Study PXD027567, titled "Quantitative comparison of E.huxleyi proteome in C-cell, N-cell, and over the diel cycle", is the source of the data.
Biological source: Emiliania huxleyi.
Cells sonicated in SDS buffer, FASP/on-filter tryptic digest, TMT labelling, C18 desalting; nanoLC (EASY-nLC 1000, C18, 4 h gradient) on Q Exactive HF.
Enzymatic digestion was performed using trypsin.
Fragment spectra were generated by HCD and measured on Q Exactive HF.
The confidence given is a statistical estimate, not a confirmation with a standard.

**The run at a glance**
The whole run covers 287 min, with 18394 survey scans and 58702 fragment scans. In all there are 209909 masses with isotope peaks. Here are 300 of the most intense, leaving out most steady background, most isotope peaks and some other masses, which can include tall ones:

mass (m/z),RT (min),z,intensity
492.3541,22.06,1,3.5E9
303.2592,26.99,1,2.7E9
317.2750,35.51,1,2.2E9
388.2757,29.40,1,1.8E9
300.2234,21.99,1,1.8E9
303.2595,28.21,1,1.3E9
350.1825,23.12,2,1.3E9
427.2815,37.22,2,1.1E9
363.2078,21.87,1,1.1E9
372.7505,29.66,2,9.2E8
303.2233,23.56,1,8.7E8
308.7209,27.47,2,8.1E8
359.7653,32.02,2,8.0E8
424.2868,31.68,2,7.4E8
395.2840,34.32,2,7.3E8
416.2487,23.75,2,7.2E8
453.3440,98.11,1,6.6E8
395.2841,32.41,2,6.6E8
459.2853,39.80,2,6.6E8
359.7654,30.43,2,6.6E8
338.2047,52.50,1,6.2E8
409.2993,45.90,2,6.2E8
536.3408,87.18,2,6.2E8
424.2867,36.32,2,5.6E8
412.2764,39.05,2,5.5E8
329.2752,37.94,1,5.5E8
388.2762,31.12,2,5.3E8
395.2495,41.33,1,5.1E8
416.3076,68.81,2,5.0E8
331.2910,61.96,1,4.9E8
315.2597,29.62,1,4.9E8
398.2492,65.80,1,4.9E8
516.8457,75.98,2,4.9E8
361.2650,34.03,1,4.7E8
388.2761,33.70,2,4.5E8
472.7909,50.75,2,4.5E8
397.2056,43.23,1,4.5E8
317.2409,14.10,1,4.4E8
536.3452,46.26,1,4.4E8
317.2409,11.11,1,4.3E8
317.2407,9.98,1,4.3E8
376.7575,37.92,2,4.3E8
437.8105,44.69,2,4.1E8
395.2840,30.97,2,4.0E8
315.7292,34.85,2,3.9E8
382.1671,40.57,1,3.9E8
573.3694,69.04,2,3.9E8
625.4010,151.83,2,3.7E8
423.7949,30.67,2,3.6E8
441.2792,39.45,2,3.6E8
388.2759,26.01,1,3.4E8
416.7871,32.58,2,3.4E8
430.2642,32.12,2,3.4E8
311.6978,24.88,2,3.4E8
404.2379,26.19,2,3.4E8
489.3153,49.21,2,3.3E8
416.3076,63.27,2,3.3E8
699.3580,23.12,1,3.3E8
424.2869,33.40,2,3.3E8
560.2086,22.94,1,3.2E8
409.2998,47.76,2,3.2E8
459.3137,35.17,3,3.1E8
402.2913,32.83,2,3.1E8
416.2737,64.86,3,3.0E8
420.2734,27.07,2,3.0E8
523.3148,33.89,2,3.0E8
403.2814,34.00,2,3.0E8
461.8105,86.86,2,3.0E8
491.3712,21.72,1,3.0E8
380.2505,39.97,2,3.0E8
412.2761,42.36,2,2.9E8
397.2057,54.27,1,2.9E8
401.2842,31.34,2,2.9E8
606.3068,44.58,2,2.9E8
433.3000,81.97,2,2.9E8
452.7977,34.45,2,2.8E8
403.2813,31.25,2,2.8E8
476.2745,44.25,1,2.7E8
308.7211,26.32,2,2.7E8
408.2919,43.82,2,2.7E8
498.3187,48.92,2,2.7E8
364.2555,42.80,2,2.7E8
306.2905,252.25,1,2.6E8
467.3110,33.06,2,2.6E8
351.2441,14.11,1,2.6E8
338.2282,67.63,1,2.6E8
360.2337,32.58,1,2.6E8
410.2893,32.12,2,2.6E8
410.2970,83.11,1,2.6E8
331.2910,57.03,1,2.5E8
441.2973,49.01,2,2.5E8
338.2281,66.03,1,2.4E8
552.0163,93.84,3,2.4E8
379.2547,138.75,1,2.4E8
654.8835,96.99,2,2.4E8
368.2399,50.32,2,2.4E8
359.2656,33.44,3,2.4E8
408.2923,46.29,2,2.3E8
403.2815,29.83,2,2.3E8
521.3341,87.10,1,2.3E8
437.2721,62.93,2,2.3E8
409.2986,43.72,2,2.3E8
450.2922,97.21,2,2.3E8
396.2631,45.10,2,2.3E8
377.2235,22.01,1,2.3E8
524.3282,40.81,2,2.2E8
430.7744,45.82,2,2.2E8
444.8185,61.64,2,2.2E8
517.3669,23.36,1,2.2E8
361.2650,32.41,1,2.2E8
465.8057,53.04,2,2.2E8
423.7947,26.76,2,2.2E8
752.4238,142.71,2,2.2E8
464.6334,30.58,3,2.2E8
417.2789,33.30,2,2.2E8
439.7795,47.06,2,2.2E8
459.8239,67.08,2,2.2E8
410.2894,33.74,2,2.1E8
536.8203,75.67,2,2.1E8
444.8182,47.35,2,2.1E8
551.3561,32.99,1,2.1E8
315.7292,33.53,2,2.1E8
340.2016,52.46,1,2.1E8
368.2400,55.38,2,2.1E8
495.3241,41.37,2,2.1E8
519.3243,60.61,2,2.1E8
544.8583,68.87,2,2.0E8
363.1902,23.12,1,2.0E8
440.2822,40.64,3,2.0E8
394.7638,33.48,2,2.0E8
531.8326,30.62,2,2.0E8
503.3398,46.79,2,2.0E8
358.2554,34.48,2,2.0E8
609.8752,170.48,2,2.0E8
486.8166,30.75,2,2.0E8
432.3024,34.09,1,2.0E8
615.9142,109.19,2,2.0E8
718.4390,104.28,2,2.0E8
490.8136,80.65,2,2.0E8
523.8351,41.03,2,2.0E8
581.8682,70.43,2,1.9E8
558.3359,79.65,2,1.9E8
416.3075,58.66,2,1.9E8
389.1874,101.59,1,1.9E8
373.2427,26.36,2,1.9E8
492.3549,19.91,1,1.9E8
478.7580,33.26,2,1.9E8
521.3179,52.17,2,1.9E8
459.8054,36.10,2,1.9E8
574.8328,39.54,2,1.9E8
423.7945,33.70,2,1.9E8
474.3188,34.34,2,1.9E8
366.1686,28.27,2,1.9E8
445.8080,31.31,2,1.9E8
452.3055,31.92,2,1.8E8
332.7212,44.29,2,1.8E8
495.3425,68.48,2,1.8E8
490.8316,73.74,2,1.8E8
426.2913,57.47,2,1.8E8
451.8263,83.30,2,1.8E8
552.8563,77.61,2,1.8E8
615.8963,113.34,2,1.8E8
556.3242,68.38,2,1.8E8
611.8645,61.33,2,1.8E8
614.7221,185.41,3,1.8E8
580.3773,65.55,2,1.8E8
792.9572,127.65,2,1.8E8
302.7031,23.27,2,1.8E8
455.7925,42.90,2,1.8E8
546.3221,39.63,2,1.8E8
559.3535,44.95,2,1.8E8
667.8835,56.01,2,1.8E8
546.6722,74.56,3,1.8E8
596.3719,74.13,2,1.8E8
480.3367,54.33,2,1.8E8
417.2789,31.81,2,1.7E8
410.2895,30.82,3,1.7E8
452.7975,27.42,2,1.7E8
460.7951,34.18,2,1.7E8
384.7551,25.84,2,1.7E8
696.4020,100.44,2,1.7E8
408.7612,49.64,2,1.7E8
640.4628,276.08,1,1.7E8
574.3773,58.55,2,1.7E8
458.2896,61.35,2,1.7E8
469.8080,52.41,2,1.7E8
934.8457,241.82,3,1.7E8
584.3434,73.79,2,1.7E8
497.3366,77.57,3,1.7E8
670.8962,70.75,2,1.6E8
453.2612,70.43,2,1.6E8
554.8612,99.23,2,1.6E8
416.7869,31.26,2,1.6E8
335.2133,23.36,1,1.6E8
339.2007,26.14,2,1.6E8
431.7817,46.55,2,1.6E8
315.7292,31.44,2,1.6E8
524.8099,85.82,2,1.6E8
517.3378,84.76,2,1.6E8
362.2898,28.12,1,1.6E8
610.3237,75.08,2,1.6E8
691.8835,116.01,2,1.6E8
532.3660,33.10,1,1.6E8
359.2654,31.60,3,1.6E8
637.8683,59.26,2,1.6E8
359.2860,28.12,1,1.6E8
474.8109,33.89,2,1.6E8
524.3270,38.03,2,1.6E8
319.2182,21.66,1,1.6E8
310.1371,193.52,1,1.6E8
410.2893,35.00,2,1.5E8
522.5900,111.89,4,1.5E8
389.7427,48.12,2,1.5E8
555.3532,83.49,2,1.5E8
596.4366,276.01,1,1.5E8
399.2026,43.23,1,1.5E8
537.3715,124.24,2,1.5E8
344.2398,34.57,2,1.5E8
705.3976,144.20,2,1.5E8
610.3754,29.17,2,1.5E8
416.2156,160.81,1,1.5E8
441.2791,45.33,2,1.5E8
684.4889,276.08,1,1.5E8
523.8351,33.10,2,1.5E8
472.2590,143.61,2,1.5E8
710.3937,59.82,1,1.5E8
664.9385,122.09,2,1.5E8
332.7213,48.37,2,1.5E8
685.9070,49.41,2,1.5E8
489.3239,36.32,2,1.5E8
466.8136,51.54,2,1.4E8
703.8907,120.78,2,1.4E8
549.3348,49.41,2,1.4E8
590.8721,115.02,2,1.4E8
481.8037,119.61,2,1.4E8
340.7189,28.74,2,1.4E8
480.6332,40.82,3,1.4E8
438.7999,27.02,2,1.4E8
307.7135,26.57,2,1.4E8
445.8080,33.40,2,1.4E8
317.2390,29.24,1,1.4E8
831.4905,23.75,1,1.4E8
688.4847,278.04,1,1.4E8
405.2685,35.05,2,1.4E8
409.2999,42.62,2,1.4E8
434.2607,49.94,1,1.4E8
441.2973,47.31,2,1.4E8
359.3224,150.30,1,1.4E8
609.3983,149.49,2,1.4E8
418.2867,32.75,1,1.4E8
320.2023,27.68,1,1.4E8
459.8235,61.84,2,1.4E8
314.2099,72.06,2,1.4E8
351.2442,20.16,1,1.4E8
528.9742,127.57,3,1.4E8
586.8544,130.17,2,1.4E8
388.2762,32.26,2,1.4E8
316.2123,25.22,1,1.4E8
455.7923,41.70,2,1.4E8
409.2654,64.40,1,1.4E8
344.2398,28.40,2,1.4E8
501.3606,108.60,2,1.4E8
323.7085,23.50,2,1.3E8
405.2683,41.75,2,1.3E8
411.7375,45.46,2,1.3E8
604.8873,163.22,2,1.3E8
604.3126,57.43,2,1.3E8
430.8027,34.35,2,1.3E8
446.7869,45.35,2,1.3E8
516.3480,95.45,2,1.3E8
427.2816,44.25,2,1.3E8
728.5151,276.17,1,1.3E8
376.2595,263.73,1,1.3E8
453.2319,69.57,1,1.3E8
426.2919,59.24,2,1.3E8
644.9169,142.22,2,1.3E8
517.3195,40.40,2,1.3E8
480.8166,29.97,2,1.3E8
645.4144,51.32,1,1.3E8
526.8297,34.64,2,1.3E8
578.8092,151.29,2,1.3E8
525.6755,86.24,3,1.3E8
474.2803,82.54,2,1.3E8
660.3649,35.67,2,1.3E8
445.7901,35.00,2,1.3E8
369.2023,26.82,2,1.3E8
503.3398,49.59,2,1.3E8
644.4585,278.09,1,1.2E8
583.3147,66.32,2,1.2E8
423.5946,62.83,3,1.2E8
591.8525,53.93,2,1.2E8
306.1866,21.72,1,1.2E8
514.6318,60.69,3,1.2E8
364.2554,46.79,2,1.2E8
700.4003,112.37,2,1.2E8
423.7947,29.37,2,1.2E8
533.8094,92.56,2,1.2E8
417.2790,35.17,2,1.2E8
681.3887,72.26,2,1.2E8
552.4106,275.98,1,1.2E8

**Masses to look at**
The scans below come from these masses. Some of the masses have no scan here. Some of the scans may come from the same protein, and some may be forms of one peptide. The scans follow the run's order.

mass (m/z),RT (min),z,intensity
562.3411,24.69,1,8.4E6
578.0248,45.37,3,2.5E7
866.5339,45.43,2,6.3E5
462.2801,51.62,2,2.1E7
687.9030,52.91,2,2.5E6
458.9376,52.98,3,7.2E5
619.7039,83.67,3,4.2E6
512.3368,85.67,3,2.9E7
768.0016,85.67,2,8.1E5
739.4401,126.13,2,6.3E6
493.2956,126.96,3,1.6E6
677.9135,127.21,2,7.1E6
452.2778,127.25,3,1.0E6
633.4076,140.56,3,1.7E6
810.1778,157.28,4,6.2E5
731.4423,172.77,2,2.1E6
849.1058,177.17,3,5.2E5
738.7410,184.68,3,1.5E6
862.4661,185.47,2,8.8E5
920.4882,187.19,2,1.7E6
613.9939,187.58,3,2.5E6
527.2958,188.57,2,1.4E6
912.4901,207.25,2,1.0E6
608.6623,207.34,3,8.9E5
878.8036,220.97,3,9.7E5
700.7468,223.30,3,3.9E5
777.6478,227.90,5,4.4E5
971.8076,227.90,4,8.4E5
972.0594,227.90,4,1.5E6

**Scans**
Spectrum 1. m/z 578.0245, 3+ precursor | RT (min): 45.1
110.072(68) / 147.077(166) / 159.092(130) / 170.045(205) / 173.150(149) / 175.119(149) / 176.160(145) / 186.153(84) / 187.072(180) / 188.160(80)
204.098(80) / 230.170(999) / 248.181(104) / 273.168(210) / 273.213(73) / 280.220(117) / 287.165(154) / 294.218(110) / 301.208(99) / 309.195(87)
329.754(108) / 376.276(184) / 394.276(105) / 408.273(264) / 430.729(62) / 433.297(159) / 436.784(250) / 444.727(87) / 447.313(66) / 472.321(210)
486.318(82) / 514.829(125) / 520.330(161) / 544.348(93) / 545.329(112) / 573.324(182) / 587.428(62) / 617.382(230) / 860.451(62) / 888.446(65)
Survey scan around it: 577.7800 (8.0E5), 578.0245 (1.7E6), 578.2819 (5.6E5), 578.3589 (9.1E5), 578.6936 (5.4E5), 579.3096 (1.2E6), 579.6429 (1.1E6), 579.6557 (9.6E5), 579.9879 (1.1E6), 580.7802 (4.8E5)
Assignments:
whole tag 230.170
b1^2 294.218
y4^2 309.195
y1 376.276
b3^2 408.273
y2 433.297
b4^2 436.784
b5^2 486.318
b6^2 514.829
y3 520.330
y10^2 573.324
b1 587.428
y4 617.382
What it could be: {"[+229.1629]-K[+229.1629]VEGVGSPSGK[+229.1629]": 0.99}

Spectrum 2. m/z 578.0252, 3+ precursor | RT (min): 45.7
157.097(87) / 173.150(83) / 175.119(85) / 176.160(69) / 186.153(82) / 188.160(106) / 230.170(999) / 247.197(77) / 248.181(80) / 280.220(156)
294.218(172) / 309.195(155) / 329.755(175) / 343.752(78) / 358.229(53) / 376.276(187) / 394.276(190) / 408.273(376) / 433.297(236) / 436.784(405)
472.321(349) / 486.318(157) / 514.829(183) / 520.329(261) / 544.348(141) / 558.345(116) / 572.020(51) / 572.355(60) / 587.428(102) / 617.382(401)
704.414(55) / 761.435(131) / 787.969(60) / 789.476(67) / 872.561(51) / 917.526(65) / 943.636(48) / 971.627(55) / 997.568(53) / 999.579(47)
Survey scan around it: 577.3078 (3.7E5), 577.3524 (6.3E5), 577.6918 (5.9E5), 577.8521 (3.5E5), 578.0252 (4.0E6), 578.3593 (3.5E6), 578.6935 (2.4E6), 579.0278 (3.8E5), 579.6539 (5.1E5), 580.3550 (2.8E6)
The same precursor as scan 1. Shared peaks include scan 1's b4^2, b5^2, b6^2, y1, y2, y3, y4 and y4^2.
Assignments:
internal-GV 157.097
whole tag 230.170
b1^2 294.218
y4^2 309.195
b2^2 343.752
y1 376.276
b3^2 408.273
y2 433.297
b4^2 436.784
b5^2 486.318
b6^2 514.829
y3 520.329
b7^2 558.345
precursor-H2O^3 572.020
precursor-H2O^3 isotope 572.355
b1 587.428
y4 617.382
y5 704.414
y6 761.435
b4 872.561
y8 917.526
a5 943.636
b5 971.627
What it could be: {"[+229.1629]-K[+229.1629]VEGVGSPSGK[+229.1629]": 0.99}

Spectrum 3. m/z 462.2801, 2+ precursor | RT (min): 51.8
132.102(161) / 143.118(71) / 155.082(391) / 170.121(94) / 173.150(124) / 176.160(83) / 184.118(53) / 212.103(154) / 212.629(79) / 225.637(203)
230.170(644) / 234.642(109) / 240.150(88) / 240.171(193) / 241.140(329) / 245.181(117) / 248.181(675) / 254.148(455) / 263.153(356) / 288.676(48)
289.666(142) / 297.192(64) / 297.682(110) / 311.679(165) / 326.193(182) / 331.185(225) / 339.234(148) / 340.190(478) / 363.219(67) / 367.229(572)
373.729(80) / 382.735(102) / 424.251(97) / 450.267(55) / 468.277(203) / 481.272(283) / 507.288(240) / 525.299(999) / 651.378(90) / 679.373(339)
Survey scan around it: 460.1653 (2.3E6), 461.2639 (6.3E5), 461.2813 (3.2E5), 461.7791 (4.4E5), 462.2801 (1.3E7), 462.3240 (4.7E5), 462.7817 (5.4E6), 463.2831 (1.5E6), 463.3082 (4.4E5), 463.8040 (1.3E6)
Assignments:
y1 132.102
internal-GPG 212.103
whole tag 230.170
b4^2 311.679
b5-H2O^2 331.185
a1 339.234
b5^2 340.190
b1 367.229
b2-H2O 450.267
b2 468.277
b3-H2O 507.288
b3 525.299
a5 651.378
b5 679.373
What it could be: {"[+229.1629]-HTGPGIL": 0.98}

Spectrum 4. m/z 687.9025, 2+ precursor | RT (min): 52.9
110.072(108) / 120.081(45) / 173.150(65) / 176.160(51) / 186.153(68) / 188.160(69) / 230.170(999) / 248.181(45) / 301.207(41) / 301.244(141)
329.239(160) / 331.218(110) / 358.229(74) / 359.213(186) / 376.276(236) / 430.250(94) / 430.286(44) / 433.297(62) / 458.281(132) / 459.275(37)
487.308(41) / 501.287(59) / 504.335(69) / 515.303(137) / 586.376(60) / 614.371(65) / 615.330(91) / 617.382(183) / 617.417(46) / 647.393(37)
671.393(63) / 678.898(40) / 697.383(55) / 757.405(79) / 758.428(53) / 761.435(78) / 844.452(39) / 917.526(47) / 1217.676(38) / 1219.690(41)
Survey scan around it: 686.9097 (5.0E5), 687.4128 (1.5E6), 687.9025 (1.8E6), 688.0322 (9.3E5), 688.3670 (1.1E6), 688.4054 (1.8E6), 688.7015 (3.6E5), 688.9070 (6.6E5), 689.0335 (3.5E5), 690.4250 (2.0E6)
Relative to scan 1, the neutral mass is about 357.26 Da lighter. The peaks in common include scan 1's y1, y2 and y4.
Assignments:
whole tag 230.170
a1 301.244
b1 329.239
y1 376.276
a2 430.286
y2 433.297
b2 458.281
a3 487.308
b3 515.303
a4 586.376
b4 614.371
y4 617.382
b5 671.393
precursor-H2O^2 678.898
b6 758.428
y6 761.435
y8 917.526
What it could be: {"[+229.1629]-VEGVGSPSGK[+229.1629]": 0.99}

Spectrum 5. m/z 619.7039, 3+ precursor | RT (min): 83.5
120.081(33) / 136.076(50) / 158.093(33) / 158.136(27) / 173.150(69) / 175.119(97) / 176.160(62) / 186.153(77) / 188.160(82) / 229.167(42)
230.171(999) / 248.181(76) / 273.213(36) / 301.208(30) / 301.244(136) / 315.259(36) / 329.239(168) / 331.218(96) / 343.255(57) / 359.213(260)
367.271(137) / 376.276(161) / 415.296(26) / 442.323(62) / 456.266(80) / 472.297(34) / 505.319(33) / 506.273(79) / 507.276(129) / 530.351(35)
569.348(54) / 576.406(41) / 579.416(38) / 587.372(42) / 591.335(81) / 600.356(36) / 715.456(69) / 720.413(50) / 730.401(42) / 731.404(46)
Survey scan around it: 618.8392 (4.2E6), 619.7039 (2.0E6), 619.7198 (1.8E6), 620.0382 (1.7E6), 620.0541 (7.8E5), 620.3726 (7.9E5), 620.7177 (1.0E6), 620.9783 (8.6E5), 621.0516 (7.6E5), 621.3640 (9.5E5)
Assignments:
imm. Y 136.076
whole tag 230.171
a1 301.244
b1 329.239
y2^2 367.271
y1 376.276
b2 442.323
y6^2 569.348
b3-H2O 587.372
b4 720.413
What it could be: {"[+229.1629]-VLYDTSTDK[+229.1629]K[+229.1629]": 0.99}

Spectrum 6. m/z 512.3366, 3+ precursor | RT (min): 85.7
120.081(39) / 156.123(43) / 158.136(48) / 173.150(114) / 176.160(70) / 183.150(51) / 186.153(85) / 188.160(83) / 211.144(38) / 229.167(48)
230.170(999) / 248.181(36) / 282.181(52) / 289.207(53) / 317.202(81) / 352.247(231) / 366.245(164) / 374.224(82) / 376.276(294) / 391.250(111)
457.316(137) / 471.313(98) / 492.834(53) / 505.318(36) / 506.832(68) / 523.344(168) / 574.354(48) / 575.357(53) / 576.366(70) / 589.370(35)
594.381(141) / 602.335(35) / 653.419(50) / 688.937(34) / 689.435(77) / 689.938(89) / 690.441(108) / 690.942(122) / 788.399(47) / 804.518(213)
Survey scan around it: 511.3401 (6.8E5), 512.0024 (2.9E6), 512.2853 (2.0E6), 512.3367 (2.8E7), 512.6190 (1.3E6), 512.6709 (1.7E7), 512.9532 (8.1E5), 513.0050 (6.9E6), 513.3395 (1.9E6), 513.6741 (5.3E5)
Assignments:
imm. F 120.081
whole tag 230.170
internal-PLA 282.181
a1 289.207
b1 317.202
b3^2 366.245
b2 374.224
y1 376.276
b5^2 471.313
b6^2 506.832
y2 523.344
y3 594.381
y4-NH3 690.441
y5 804.518
What it could be: {"[+229.1629]-SGK[+229.1629]PLAFK[+229.1629]": 0.99}

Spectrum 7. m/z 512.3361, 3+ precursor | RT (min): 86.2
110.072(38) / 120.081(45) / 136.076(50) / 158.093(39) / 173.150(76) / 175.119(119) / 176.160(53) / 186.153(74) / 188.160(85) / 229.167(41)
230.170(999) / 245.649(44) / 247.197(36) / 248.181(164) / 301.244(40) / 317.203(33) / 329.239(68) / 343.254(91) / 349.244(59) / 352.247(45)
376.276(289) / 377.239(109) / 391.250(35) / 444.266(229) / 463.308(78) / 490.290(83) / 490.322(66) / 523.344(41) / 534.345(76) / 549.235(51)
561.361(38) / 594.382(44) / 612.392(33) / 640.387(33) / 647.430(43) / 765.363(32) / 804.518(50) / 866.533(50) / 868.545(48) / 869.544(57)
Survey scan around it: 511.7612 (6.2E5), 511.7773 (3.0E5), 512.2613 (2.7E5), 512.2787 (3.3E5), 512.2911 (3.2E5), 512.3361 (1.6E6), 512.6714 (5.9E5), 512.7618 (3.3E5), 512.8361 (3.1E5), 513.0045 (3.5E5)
The same precursor as scan 6. The peaks in common include scan 6's b1, y1, y2, y3 and y5.
Assignments:
imm. F 120.081
whole tag 230.170
b1 317.203
y1 376.276
y2 523.344
y3 594.382
y5 804.518
What it could be: {"[+229.1629]-SGK[+229.1629]PLAFK[+229.1629]": 0.90}

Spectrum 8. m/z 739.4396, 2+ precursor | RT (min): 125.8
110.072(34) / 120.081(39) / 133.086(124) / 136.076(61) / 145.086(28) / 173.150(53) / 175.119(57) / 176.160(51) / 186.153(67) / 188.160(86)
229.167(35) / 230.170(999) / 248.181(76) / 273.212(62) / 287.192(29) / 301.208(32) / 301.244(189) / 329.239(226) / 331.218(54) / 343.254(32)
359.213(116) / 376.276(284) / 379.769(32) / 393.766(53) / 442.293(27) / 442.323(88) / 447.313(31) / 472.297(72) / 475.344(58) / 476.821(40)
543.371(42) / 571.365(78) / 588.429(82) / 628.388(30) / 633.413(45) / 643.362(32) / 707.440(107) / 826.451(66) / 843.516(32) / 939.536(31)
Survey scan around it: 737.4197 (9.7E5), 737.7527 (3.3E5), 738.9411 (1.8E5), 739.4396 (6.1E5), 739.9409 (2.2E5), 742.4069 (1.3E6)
Assignments:
whole tag 230.170
a1 301.244
b1 329.239
y1 376.276
b2 442.323
y2 475.344
a3 543.371
b3 571.365
y3 588.429
b4 628.388
precursor-CH4SO^2 707.440
b6-CH4SO 826.451
y6-CH4SO 843.516
b7-CH4SO 939.536
What it could be: {"[+229.1629]-VLEGM[+15.9949]DIVK[+229.1629]": 0.65, "[+229.1629]-VIEGM[+15.9949]DIVK[+229.1629]": 0.30}
These differ only by I and L, which have the same mass.

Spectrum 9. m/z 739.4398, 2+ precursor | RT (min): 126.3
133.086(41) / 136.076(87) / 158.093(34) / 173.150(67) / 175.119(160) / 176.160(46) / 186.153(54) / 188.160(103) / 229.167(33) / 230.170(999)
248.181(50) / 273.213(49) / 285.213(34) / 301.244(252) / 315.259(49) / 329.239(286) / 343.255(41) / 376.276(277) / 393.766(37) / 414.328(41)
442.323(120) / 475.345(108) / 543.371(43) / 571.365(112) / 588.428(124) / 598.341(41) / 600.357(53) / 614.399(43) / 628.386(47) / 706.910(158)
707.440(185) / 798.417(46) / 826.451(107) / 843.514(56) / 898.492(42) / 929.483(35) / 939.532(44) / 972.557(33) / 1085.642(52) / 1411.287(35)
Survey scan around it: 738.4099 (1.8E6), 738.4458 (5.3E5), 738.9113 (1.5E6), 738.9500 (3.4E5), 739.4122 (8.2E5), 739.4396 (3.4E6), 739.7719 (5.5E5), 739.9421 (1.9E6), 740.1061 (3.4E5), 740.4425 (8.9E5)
Assignments:
whole tag 230.170
a1 301.244
b1 329.239
y1 376.276
a2 414.328
b2 442.323
y2 475.345
a3 543.371
b3 571.365
y3 588.428
b4 628.386
precursor-CH4SO^2 707.440
b6-CH4SO 826.451
y6-CH4SO 843.514
b7-CH4SO 939.532
y7-CH4SO 972.557
y8-CH4SO 1085.642
What it could be: {"[+229.1629]-VLEGM[+15.9949]DIVK[+229.1629]": 0.65, "[+229.1629]-VIEGM[+15.9949]DIVK[+229.1629]": 0.30}
These differ only by I and L, which have the same mass.

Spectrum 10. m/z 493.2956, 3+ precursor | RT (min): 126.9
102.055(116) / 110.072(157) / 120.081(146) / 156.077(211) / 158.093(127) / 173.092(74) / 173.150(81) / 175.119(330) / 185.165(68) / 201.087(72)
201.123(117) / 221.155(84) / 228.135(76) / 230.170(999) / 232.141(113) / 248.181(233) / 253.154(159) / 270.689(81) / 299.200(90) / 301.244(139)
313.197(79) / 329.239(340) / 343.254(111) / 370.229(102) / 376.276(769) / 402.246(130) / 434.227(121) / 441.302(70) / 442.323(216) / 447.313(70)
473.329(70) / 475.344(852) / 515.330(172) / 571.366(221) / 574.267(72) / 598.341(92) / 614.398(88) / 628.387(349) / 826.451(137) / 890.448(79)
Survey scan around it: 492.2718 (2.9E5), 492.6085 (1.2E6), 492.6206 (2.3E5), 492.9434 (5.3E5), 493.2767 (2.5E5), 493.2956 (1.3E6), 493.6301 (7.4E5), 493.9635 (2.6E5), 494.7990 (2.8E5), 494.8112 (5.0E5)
Assignments:
imm. E 102.055
whole tag 230.170
a1 301.244
b1 329.239
y1 376.276
b2 442.323
y2 475.344
b3 571.366
b4 628.387
b6-CH4SO 826.451
b6 890.448
What it could be: {"[+229.1629]-VLEGM[+15.9949]DIVK[+229.1629]": 0.65, "[+229.1629]-VIEGM[+15.9949]DIVK[+229.1629]": 0.30}
These differ only by I and L, which have the same mass.

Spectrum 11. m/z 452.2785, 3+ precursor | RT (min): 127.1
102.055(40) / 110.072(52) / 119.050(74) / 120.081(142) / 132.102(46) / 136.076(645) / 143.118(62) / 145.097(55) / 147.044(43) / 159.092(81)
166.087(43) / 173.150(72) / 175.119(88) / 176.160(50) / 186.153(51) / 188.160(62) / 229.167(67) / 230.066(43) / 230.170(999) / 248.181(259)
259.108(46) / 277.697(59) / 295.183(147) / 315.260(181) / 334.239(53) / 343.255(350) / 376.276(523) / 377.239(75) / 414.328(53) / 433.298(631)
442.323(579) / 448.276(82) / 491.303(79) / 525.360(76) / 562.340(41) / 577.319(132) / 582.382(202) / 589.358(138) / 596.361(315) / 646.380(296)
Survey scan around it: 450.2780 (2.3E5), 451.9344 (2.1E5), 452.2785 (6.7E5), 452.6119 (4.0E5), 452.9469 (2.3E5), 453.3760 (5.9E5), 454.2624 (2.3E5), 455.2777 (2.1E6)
Assignments:
imm. Y 136.076
whole tag 230.170
a1 315.260
b1 343.255
y1 376.276
a2 414.328
y2 433.298
b2 442.323
b3-CH4SO 525.360
b4-CH4SO 582.382
b3 589.358
y3 596.361
b4 646.380
What it could be: {"[+229.1629]-IVM[+15.9949]GLYGK[+229.1629]": 0.99}

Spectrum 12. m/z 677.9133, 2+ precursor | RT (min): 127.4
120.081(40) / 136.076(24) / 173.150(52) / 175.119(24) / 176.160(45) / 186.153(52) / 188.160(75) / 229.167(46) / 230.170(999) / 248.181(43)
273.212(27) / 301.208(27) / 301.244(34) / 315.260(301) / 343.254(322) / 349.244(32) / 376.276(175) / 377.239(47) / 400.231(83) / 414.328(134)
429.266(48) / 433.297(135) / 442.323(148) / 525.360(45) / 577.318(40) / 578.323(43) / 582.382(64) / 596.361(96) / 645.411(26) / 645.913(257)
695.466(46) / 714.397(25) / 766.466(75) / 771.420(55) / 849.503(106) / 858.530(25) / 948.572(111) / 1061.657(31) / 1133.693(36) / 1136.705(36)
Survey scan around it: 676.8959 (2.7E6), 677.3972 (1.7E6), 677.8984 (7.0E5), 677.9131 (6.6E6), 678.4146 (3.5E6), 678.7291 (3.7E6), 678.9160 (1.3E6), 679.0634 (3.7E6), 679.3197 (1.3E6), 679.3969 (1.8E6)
The same neutral mass as scan 11, in a different charge state and at about the same time. The peaks in common include that scan's b1, b2, y1, y2 and y3.
Assignments:
imm. Y 136.076
whole tag 230.170
a1 315.260
b1 343.254
y1 376.276
a2 414.328
y2 433.297
b2 442.323
b3-CH4SO 525.360
b4-CH4SO 582.382
y3 596.361
precursor-CH4SO^2 645.913
b5-CH4SO 695.466
y5 766.466
y6-CH4SO 849.503
b6-CH4SO 858.530
y7-CH4SO 948.572
What it could be: {"[+229.1629]-IVM[+15.9949]GLYGK[+229.1629]": 0.99}

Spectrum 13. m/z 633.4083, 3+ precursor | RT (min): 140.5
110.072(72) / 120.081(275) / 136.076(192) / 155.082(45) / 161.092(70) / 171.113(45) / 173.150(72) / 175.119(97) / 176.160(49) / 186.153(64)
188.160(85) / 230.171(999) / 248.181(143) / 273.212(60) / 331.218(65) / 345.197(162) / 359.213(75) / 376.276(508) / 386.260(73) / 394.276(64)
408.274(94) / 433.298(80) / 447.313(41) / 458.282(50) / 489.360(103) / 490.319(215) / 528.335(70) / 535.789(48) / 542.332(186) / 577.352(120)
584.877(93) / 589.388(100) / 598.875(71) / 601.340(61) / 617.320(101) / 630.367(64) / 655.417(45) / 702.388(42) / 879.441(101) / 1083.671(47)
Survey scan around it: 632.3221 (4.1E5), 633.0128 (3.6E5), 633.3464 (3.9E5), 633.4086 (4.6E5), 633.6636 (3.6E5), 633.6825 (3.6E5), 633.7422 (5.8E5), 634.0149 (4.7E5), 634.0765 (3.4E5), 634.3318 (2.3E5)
Assignments:
whole tag 230.171
b1 345.197
y1 376.276
b3^2 408.274
b2 458.282
y2 490.319
b6^2 542.332
y3 589.388
b7^2 598.875
b8^2 655.417
What it could be: {"[+229.1629]-DLK[+229.1629]PGNLLVNK[+229.1629]": 0.99}

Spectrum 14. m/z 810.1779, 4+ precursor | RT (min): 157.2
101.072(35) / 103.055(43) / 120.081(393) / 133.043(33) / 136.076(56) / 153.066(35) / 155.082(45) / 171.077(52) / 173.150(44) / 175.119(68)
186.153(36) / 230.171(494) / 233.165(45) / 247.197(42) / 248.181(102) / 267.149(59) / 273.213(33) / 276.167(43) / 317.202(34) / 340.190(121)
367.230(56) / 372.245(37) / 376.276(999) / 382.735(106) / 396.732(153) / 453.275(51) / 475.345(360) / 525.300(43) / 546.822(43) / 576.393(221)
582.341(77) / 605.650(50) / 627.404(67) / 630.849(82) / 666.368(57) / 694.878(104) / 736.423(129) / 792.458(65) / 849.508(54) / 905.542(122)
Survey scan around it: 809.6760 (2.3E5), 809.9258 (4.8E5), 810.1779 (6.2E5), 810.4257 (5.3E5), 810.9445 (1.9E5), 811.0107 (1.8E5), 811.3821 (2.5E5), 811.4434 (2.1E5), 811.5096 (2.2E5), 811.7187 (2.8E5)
Assignments:
imm. Q 101.072
imm. F 120.081
imm. C(cam) 133.043
internal-GP 155.082
whole tag 230.171
b5^2 340.190
b1 367.230
y1 376.276
b6^2 396.732
b7^2 453.275
y2 475.345
b3 525.300
y3 576.393
y4 736.423
b6 792.458
y5 849.508
b7 905.542
What it could be: {"[+229.1629]-HTGPGILSM[+15.9949]ANAGPGTNGSQFFLC[+57.0215]TVK[+229.1629] as its M+1 isotope": 0.60, "[+229.1629]-HTGPGILSM[+15.9949]ANAGPGTNGSQFFIC[+57.0215]TVK[+229.1629] as its M+1 isotope": 0.20}
These differ only by I and L, which have the same mass.

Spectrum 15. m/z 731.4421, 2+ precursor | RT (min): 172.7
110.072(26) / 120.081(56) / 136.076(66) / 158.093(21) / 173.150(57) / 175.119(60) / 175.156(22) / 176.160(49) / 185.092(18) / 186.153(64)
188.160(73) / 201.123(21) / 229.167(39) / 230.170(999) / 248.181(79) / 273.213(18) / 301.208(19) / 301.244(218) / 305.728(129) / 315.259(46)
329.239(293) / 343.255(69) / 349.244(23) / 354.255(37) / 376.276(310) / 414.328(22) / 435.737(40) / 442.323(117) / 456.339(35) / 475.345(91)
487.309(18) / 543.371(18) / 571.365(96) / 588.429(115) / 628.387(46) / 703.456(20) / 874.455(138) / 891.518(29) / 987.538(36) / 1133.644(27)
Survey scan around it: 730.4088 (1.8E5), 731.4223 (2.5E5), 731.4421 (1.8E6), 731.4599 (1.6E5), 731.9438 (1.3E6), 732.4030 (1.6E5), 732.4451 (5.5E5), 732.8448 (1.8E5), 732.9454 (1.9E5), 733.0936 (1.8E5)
Assignments:
whole tag 230.170
a1 301.244
b1 329.239
y1 376.276
a2 414.328
b2 442.323
y2 475.345
a3 543.371
b3 571.365
y3 588.429
b4 628.387
y4 703.456
b6 874.455
y6 891.518
b7 987.538
y8 1133.644
What it could be: {"[+229.1629]-VLEGMDIVK[+229.1629]": 0.65, "[+229.1629]-VIEGMDIVK[+229.1629]": 0.30}
These differ only by I and L, which have the same mass.

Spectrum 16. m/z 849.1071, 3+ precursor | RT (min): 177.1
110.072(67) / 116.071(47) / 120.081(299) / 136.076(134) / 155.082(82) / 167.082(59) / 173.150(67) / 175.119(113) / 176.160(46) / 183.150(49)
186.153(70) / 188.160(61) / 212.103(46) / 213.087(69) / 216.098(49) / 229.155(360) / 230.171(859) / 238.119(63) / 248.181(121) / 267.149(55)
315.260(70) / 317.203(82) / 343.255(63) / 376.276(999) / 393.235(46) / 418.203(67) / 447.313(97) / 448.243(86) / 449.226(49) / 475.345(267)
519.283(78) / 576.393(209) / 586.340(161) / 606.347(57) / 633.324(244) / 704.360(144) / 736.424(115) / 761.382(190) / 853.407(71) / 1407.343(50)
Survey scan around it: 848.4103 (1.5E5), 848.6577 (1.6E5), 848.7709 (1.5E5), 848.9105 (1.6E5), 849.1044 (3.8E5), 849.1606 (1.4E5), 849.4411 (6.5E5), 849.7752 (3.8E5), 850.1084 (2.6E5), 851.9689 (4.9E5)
Assignments:
imm. F 120.081
internal-GP 155.082
internal-GPG 212.103
internal-TN 216.098
whole tag 230.171
b1 317.203
y1 376.276
b2 448.243
y2 475.345
b3 519.283
y3 576.393
b4 633.324
b5 704.360
y4 736.424
b6 761.382
What it could be: {"[+229.1629]-SMANAGPGTNGSQFFLC[+57.0215]TVK[+229.1629]": 0.75, "[+229.1629]-SMANAGPGTNGSQFFIC[+57.0215]TVK[+229.1629]": 0.25}
These differ only by I and L, which have the same mass.

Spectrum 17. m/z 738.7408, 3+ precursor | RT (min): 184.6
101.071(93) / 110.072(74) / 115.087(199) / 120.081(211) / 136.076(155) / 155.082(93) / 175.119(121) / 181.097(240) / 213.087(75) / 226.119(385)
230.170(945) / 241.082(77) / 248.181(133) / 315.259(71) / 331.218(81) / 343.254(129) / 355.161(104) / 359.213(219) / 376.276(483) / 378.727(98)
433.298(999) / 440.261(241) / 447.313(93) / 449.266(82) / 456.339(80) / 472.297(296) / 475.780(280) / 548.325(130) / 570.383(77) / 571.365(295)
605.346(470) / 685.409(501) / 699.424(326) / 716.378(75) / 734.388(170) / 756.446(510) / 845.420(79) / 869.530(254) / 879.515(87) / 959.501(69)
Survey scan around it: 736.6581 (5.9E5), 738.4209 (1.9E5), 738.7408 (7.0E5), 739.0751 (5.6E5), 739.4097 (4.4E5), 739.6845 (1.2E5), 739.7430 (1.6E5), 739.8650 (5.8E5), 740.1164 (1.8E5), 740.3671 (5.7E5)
Assignments:
imm. Q 101.071
internal-GP 155.082
internal-PQ 226.119
whole tag 230.170
a1 331.218
internal-PQE 355.161
b1 359.213
y1 376.276
y2 433.298
b2 472.297
y3 548.325
b3 571.365
y4 605.346
b4 685.409
y5-H2O 716.378
y5 734.388
b5 756.446
y6-NH3 845.420
b6 869.530
y7 959.501
What it could be: {"[+229.1629]-EIVNALLDTGPQEGDGK[+229.1629]": 0.99}

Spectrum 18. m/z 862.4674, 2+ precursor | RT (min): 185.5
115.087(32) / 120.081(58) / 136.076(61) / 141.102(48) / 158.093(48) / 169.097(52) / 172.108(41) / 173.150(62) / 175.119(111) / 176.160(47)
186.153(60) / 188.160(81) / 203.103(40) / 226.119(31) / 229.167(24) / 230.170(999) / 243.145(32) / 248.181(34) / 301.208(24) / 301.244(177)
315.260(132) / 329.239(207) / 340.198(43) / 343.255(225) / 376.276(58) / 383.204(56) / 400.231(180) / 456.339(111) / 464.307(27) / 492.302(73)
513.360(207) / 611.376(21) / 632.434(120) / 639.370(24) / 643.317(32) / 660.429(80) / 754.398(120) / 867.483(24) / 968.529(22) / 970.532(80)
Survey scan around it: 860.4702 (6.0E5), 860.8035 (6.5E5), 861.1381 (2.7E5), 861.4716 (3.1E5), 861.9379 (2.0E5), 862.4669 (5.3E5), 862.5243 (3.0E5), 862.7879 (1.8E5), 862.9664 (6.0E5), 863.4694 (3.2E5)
Assignments:
imm. F 120.081
imm. Y 136.076
y1-NH3 158.093
y1 175.119
internal-PAG 226.119
whole tag 230.170
a1 301.244
b1 329.239
y4-NH3 383.204
y4 400.231
a2 464.307
b2 492.302
a3 611.376
b3 639.370
y7 643.317
b4 754.398
b5 867.483
b6 968.529
y10 970.532
What it could be: {"[+229.1629]-VYFDITIGGEPAGR": 0.99}

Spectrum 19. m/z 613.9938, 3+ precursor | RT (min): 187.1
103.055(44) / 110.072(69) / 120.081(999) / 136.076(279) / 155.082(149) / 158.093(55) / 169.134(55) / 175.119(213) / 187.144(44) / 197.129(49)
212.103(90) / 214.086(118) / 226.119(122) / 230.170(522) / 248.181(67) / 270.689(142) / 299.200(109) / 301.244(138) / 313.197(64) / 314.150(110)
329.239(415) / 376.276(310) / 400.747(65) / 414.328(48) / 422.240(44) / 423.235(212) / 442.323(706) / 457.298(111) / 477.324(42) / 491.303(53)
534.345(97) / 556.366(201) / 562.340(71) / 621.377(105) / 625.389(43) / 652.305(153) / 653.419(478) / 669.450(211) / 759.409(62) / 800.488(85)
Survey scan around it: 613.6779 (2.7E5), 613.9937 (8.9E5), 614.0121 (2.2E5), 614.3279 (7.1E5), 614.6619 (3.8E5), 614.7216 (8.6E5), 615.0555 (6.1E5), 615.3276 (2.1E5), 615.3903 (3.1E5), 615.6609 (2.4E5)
Assignments:
imm. F 120.081
y1-NH3 158.093
y1 175.119
internal-PN 212.103
whole tag 230.170
a1 301.244
b1 329.239
a2 414.328
y3 423.235
b2 442.323
y6 652.305
b4 653.419
b5 800.488
What it could be: {"[+229.1629]-VIPNFM[+15.9949]LQGGDFTR": 0.99}
Probably co-isolated: [+229.1629]-AGVVLPGALTLSGTK[+229.1629] (3+), giving y1 376.276, b3 457.298, y2 477.324, y3 534.345, b4 556.366, y4 621.377, b5 669.450

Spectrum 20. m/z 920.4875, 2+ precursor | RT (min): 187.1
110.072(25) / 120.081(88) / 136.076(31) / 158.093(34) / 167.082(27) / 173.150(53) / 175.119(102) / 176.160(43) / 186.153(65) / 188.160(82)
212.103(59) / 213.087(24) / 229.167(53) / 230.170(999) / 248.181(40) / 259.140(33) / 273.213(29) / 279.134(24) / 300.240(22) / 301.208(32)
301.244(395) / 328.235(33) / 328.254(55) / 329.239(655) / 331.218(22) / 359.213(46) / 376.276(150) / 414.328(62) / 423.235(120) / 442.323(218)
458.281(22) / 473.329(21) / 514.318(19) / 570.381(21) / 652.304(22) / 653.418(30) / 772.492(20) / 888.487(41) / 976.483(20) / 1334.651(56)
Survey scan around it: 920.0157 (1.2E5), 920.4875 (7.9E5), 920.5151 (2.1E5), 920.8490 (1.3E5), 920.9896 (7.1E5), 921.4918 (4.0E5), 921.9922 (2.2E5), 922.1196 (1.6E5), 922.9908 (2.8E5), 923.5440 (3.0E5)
Same neutral mass as scan 19, in a different charge state and at about the same time. The peaks in common include scan 19's b1, b2, b4, y1, y3 and y6.
Assignments:
imm. F 120.081
y1-NH3 158.093
y1 175.119
internal-PN 212.103
whole tag 230.170
y2-NH3 259.140
a1 301.244
b1 329.239
a2 414.328
y3 423.235
b2 442.323
y6 652.304
b4 653.418
precursor-CH4SO^2 888.487
y9-CH4SO 976.483
y12-CH4SO 1334.651
What it could be: {"[+229.1629]-VIPNFM[+15.9949]LQGGDFTR": 0.90}

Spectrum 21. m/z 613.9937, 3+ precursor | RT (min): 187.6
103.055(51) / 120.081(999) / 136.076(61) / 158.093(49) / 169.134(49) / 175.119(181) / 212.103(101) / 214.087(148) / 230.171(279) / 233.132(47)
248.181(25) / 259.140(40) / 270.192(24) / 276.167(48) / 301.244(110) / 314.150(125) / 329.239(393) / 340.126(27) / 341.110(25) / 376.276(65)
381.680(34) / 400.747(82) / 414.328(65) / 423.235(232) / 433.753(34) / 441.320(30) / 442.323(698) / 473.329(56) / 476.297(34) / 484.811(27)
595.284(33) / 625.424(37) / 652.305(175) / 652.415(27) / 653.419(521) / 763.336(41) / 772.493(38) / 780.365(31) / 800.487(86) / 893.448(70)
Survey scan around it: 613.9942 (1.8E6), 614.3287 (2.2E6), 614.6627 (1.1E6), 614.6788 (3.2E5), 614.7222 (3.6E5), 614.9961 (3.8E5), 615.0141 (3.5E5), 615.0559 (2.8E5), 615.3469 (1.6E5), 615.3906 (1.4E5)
Same precursor as scan 19. The peaks in common include scan 19's b1, b2, b4, b5, y1, y3 and y6.
Assignments:
imm. F 120.081
y1-NH3 158.093
y1 175.119
internal-PN 212.103
whole tag 230.171
y2-NH3 259.140
y2 276.167
a1 301.244
b1 329.239
y7-H2O^2 381.680
a2 414.328
y3 423.235
b2 442.323
y5 595.284
a4 625.424
y6 652.305
b4 653.419
y7-NH3 763.336
a5 772.493
y7 780.365
b5 800.487
y8 893.448
What it could be: {"[+229.1629]-VIPNFM[+15.9949]LQGGDFTR": 0.99}

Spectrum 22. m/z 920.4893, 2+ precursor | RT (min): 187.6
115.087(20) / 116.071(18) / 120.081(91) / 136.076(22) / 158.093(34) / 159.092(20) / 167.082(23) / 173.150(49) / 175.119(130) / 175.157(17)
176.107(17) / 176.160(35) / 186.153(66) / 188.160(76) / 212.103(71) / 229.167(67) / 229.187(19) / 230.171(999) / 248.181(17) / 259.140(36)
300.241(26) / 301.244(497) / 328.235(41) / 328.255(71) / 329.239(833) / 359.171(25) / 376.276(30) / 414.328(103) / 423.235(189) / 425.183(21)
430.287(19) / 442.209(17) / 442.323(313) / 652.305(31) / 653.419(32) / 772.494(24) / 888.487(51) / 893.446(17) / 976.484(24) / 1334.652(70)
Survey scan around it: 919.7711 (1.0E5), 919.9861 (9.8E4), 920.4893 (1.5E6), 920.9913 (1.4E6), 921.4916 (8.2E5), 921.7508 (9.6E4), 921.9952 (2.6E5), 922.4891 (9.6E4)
Same precursor as scan 20. Recurring here: that scan's b1, b2, b4, y1, y3 and y6.
Assignments:
imm. F 120.081
y1-NH3 158.093
y1 175.119
internal-PN 212.103
whole tag 230.171
y2-NH3 259.140
a1 301.244
b1 329.239
internal-PNF 359.171
a2 414.328
y3 423.235
b2 442.323
y6 652.305
b4 653.419
precursor-CH4SO^2 888.487
y8 893.446
y9-CH4SO 976.484
y12-CH4SO 1334.652
What it could be: {"[+229.1629]-VIPNFM[+15.9949]LQGGDFTR": 0.99}

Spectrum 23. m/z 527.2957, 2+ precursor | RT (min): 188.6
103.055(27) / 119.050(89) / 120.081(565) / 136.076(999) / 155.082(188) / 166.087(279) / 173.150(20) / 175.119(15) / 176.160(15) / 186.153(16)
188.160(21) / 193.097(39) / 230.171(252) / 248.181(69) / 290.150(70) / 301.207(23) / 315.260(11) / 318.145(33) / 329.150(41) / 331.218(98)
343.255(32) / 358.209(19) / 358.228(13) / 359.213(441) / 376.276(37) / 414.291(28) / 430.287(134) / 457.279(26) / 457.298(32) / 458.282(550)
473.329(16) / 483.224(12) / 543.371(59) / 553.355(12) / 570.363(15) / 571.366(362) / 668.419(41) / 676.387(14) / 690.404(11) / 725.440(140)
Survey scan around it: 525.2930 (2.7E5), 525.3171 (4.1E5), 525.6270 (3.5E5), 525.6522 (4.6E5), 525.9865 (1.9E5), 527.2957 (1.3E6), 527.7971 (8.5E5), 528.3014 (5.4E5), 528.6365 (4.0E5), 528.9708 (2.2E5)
Assignments:
imm. F 120.081
imm. Y 136.076
internal-PG 155.082
y1 166.087
whole tag 230.171
internal-PGY 318.145
y2 329.150
a1 331.218
b1 359.213
a2 430.287
b2 458.282
y4 483.224
a3 543.371
b3-H2O 553.355
b3 571.366
b4 668.419
b5 725.440
What it could be: {"[+229.1629]-EVLPGYF": 0.98}

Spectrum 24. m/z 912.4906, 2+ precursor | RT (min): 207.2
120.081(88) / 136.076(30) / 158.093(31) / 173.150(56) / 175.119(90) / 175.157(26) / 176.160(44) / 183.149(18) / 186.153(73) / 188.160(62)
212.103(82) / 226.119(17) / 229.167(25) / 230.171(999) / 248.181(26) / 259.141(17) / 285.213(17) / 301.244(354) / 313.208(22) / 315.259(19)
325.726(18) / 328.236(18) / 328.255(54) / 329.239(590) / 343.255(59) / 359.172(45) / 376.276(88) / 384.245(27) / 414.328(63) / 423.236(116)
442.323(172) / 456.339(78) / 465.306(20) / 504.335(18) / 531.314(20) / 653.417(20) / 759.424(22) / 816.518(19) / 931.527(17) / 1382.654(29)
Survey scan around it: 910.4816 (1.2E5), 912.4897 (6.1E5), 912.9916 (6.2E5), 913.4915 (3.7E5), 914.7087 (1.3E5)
Compared with scan 21, this peptide measures about 15.99 Da lighter. Recurring here: scan 21's b1, b2, b4, y1 and y3.
Assignments:
imm. F 120.081
y1-NH3 158.093
y1 175.119
internal-PN 212.103
whole tag 230.171
y2-NH3 259.141
a1 301.244
b1 329.239
internal-PNF 359.172
a2 414.328
y3 423.236
b2 442.323
b4 653.417
b6 931.527
y12 1382.654
What it could be: {"[+229.1629]-VIPNFMLQGGDFTR": 0.90}

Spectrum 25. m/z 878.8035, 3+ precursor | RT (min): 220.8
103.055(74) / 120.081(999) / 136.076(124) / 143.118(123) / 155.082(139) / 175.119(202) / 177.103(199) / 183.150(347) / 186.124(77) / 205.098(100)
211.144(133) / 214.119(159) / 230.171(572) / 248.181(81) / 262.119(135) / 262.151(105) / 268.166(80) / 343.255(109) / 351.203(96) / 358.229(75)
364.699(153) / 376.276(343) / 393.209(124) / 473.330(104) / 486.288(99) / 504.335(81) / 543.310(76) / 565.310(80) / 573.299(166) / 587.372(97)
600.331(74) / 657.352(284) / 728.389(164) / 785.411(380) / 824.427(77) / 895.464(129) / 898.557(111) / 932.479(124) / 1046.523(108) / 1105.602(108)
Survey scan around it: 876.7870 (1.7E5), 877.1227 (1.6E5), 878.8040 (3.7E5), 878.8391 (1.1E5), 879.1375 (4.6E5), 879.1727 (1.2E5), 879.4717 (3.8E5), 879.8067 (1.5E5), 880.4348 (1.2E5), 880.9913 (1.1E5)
Assignments:
imm. F 120.081
y1 175.119
internal-GF-CO 177.103
internal-PI-CO 183.150
internal-NV-CO 186.124
internal-GF 205.098
internal-PI 211.144
internal-NV 214.119
whole tag 230.171
internal-FN 262.119
y2 262.151
b1 358.229
b3 486.288
b4 543.310
y5 565.310
b5 600.331
b6 657.352
b7 728.389
b8 785.411
y8 824.427
y9 895.464
b9 932.479
b10 1046.523
y11 1105.602
What it could be: {"[+229.1629]-QGAGGGAGFNVGLVDPIASATGFVSR": 0.99}

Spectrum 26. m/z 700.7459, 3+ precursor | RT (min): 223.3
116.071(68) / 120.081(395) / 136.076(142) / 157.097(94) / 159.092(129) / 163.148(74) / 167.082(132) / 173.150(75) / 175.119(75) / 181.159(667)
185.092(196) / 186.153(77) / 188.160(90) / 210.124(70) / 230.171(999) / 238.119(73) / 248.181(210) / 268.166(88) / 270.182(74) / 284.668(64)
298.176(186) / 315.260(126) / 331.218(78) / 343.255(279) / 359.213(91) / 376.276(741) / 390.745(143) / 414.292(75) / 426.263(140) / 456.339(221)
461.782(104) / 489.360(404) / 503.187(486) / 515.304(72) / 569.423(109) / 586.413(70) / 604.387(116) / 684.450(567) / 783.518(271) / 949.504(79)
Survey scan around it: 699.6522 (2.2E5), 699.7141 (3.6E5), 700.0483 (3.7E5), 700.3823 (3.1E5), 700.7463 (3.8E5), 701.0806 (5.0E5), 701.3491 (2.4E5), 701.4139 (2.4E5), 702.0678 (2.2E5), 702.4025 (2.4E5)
Assignments:
whole tag 230.171
internal-VLG 270.182
a1 315.260
b1 343.255
y1 376.276
b2 456.339
y2 489.360
b3 569.423
y3 604.387
b4 684.450
b5 783.518
y6 949.504
What it could be: {"[+229.1629]-LIIDVLGTPSEEDLK[+229.1629]": 0.99}

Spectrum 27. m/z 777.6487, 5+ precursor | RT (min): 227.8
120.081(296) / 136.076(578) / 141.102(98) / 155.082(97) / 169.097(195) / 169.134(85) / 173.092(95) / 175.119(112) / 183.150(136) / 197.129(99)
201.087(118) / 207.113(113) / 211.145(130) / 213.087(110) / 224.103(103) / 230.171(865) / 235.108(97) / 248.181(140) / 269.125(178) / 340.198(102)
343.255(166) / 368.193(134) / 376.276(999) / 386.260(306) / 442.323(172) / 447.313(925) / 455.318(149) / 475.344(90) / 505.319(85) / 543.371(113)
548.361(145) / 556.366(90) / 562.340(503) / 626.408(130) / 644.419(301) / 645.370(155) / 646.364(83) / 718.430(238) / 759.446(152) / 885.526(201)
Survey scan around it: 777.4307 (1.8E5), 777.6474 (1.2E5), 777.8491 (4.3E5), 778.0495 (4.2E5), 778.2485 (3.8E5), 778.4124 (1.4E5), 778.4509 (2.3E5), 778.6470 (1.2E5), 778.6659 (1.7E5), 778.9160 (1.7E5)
Assignments:
imm. Y 136.076
internal-PG 155.082
internal-AE-CO 173.092
internal-AE 201.087
internal-YA-CO 207.113
whole tag 230.171
internal-YA 235.108
internal-PGN 269.125
b1 343.255
internal-PGNV 368.193
y1 376.276
b2 442.323
y2 447.313
internal-PK[+229.1629] 455.318
b3 543.371
internal-TPK[+229.1629] 556.366
y3 562.340
b4-H2O 626.408
b4 644.419
y5 718.430
b7 885.526
What it could be: {"[+229.1629]-LVTTPSGLQYAELLLGSGDTPK[+229.1629]PGNVVGVDAK[+229.1629]": 0.90}

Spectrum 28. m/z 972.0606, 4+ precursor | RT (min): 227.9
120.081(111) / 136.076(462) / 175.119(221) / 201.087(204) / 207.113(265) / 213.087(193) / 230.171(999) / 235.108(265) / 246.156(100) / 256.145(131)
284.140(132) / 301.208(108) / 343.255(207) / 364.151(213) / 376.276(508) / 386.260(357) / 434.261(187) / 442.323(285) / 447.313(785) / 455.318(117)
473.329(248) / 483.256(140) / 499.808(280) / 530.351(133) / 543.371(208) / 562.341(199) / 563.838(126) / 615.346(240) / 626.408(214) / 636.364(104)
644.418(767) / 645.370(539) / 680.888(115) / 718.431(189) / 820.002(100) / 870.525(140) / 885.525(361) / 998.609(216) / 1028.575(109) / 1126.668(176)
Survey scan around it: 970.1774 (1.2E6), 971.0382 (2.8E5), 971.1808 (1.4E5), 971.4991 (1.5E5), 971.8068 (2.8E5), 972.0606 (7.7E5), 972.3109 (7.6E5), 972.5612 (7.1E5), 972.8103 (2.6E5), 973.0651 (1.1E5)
Assignments:
imm. Y 136.076
internal-AE 201.087
internal-YA-CO 207.113
whole tag 230.171
internal-YA 235.108
b1 343.255
internal-YAE 364.151
y1 376.276
b2 442.323
y2 447.313
internal-PK[+229.1629] 455.318
internal-PSGLQ 483.256
b3 543.371
y3 562.341
b4-H2O 626.408
b4 644.418
y5 718.431
y12^2 820.002
y13^2 870.525
b7 885.525
b8 998.609
y17^2 1028.575
b9 1126.668
What it could be: {"[+229.1629]-LVTTPSGLQYAELLLGSGDTPK[+229.1629]PGNVVGVDAK[+229.1629] as its M+1 isotope": 0.90}

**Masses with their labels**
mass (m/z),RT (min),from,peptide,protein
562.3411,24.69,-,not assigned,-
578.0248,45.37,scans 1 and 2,[+229.1629]-K[+229.1629]VEGVGSPSGK[+229.1629],CYPB1
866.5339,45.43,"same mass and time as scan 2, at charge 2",[+229.1629]-K[+229.1629]VEGVGSPSGK[+229.1629],CYPB1
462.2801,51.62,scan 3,[+229.1629]-HTGPGIL,CYPB1
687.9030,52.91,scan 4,[+229.1629]-VEGVGSPSGK[+229.1629],CYPB1
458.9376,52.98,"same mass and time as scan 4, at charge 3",[+229.1629]-VEGVGSPSGK[+229.1629],CYPB1
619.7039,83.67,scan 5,[+229.1629]-VLYDTSTDK[+229.1629]K[+229.1629],peptidylprolyl isomerase (R1EP75)
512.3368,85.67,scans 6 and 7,[+229.1629]-SGK[+229.1629]PLAFK[+229.1629],CYPB1
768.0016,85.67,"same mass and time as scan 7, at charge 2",[+229.1629]-SGK[+229.1629]PLAFK[+229.1629],CYPB1
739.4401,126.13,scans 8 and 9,[+229.1629]-VLEGM[+15.9949]DIVK[+229.1629] (I or L uncertain),CYPB1
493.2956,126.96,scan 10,[+229.1629]-VLEGM[+15.9949]DIVK[+229.1629] (I or L uncertain),CYPB1
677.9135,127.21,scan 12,[+229.1629]-IVM[+15.9949]GLYGK[+229.1629],CYPB1
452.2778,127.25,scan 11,[+229.1629]-IVM[+15.9949]GLYGK[+229.1629],CYPB1
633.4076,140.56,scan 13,[+229.1629]-DLK[+229.1629]PGNLLVNK[+229.1629],MAPK1
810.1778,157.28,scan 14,[+229.1629]-HTGPGILSM[+15.9949]ANAGPGTNGSQFFLC[+57.0215]TVK[+229.1629] as its M+1 isotope (uncertain),"CYPB1, if the peptide is right"
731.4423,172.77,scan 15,[+229.1629]-VLEGMDIVK[+229.1629] (I or L uncertain),CYPB1
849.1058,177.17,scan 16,[+229.1629]-SMANAGPGTNGSQFFLC[+57.0215]TVK[+229.1629] (I or L uncertain),CYPB1
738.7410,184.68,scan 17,[+229.1629]-EIVNALLDTGPQEGDGK[+229.1629],peptidylprolyl isomerase (R1EP75)
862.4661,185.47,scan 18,[+229.1629]-VYFDITIGGEPAGR,CYPB1
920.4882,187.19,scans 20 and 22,[+229.1629]-VIPNFM[+15.9949]LQGGDFTR,CYPB1
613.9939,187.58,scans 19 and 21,[+229.1629]-VIPNFM[+15.9949]LQGGDFTR,CYPB1
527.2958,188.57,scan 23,[+229.1629]-EVLPGYF,peptidylprolyl isomerase (R1EP75)
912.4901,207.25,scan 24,[+229.1629]-VIPNFMLQGGDFTR,CYPB1
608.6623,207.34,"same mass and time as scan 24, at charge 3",[+229.1629]-VIPNFMLQGGDFTR,CYPB1
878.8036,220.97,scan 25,[+229.1629]-QGAGGGAGFNVGLVDPIASATGFVSR,peptidylprolyl isomerase (R1EP75)
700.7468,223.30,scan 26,[+229.1629]-LIIDVLGTPSEEDLK[+229.1629],MAPK1
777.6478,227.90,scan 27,[+229.1629]-LVTTPSGLQYAELLLGSGDTPK[+229.1629]PGNVVGVDAK[+229.1629],peptidylprolyl isomerase (R1EP75)
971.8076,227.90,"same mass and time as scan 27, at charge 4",[+229.1629]-LVTTPSGLQYAELLLGSGDTPK[+229.1629]PGNVVGVDAK[+229.1629],peptidylprolyl isomerase (R1EP75)
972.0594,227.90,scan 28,[+229.1629]-LVTTPSGLQYAELLLGSGDTPK[+229.1629]PGNVVGVDAK[+229.1629] as its M+1 isotope,peptidylprolyl isomerase (R1EP75)

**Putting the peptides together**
- Scans 1, 2, 3, 4, 6, 7, 8, 9, 10, 11, 12, 15, 16, 18, 19, 20, 21, 22 and 24: 9 peptides of Peptidyl-prolyl cis-trans isomerase (CYPB1, R1EU17). These scans cover residues 25-46, 68-75, 82-95, 118-144 and 158-177 of its 201 residues. Scan 14 may belong here too.
- Scans 5, 17, 23, 25, 27 and 28: 5 peptides of peptidylprolyl isomerase (EMIHUDRAFT_425817, R1EP75). These scans cover residues 65-90, 111-159, 166-175 and 235-241 of its 241 residues.
- Scans 13 and 26: 2 peptides of Mitogen-activated protein kinase (MAPK1, R1E169). These scans cover residues 167-177 and 273-287 of its 462 residues.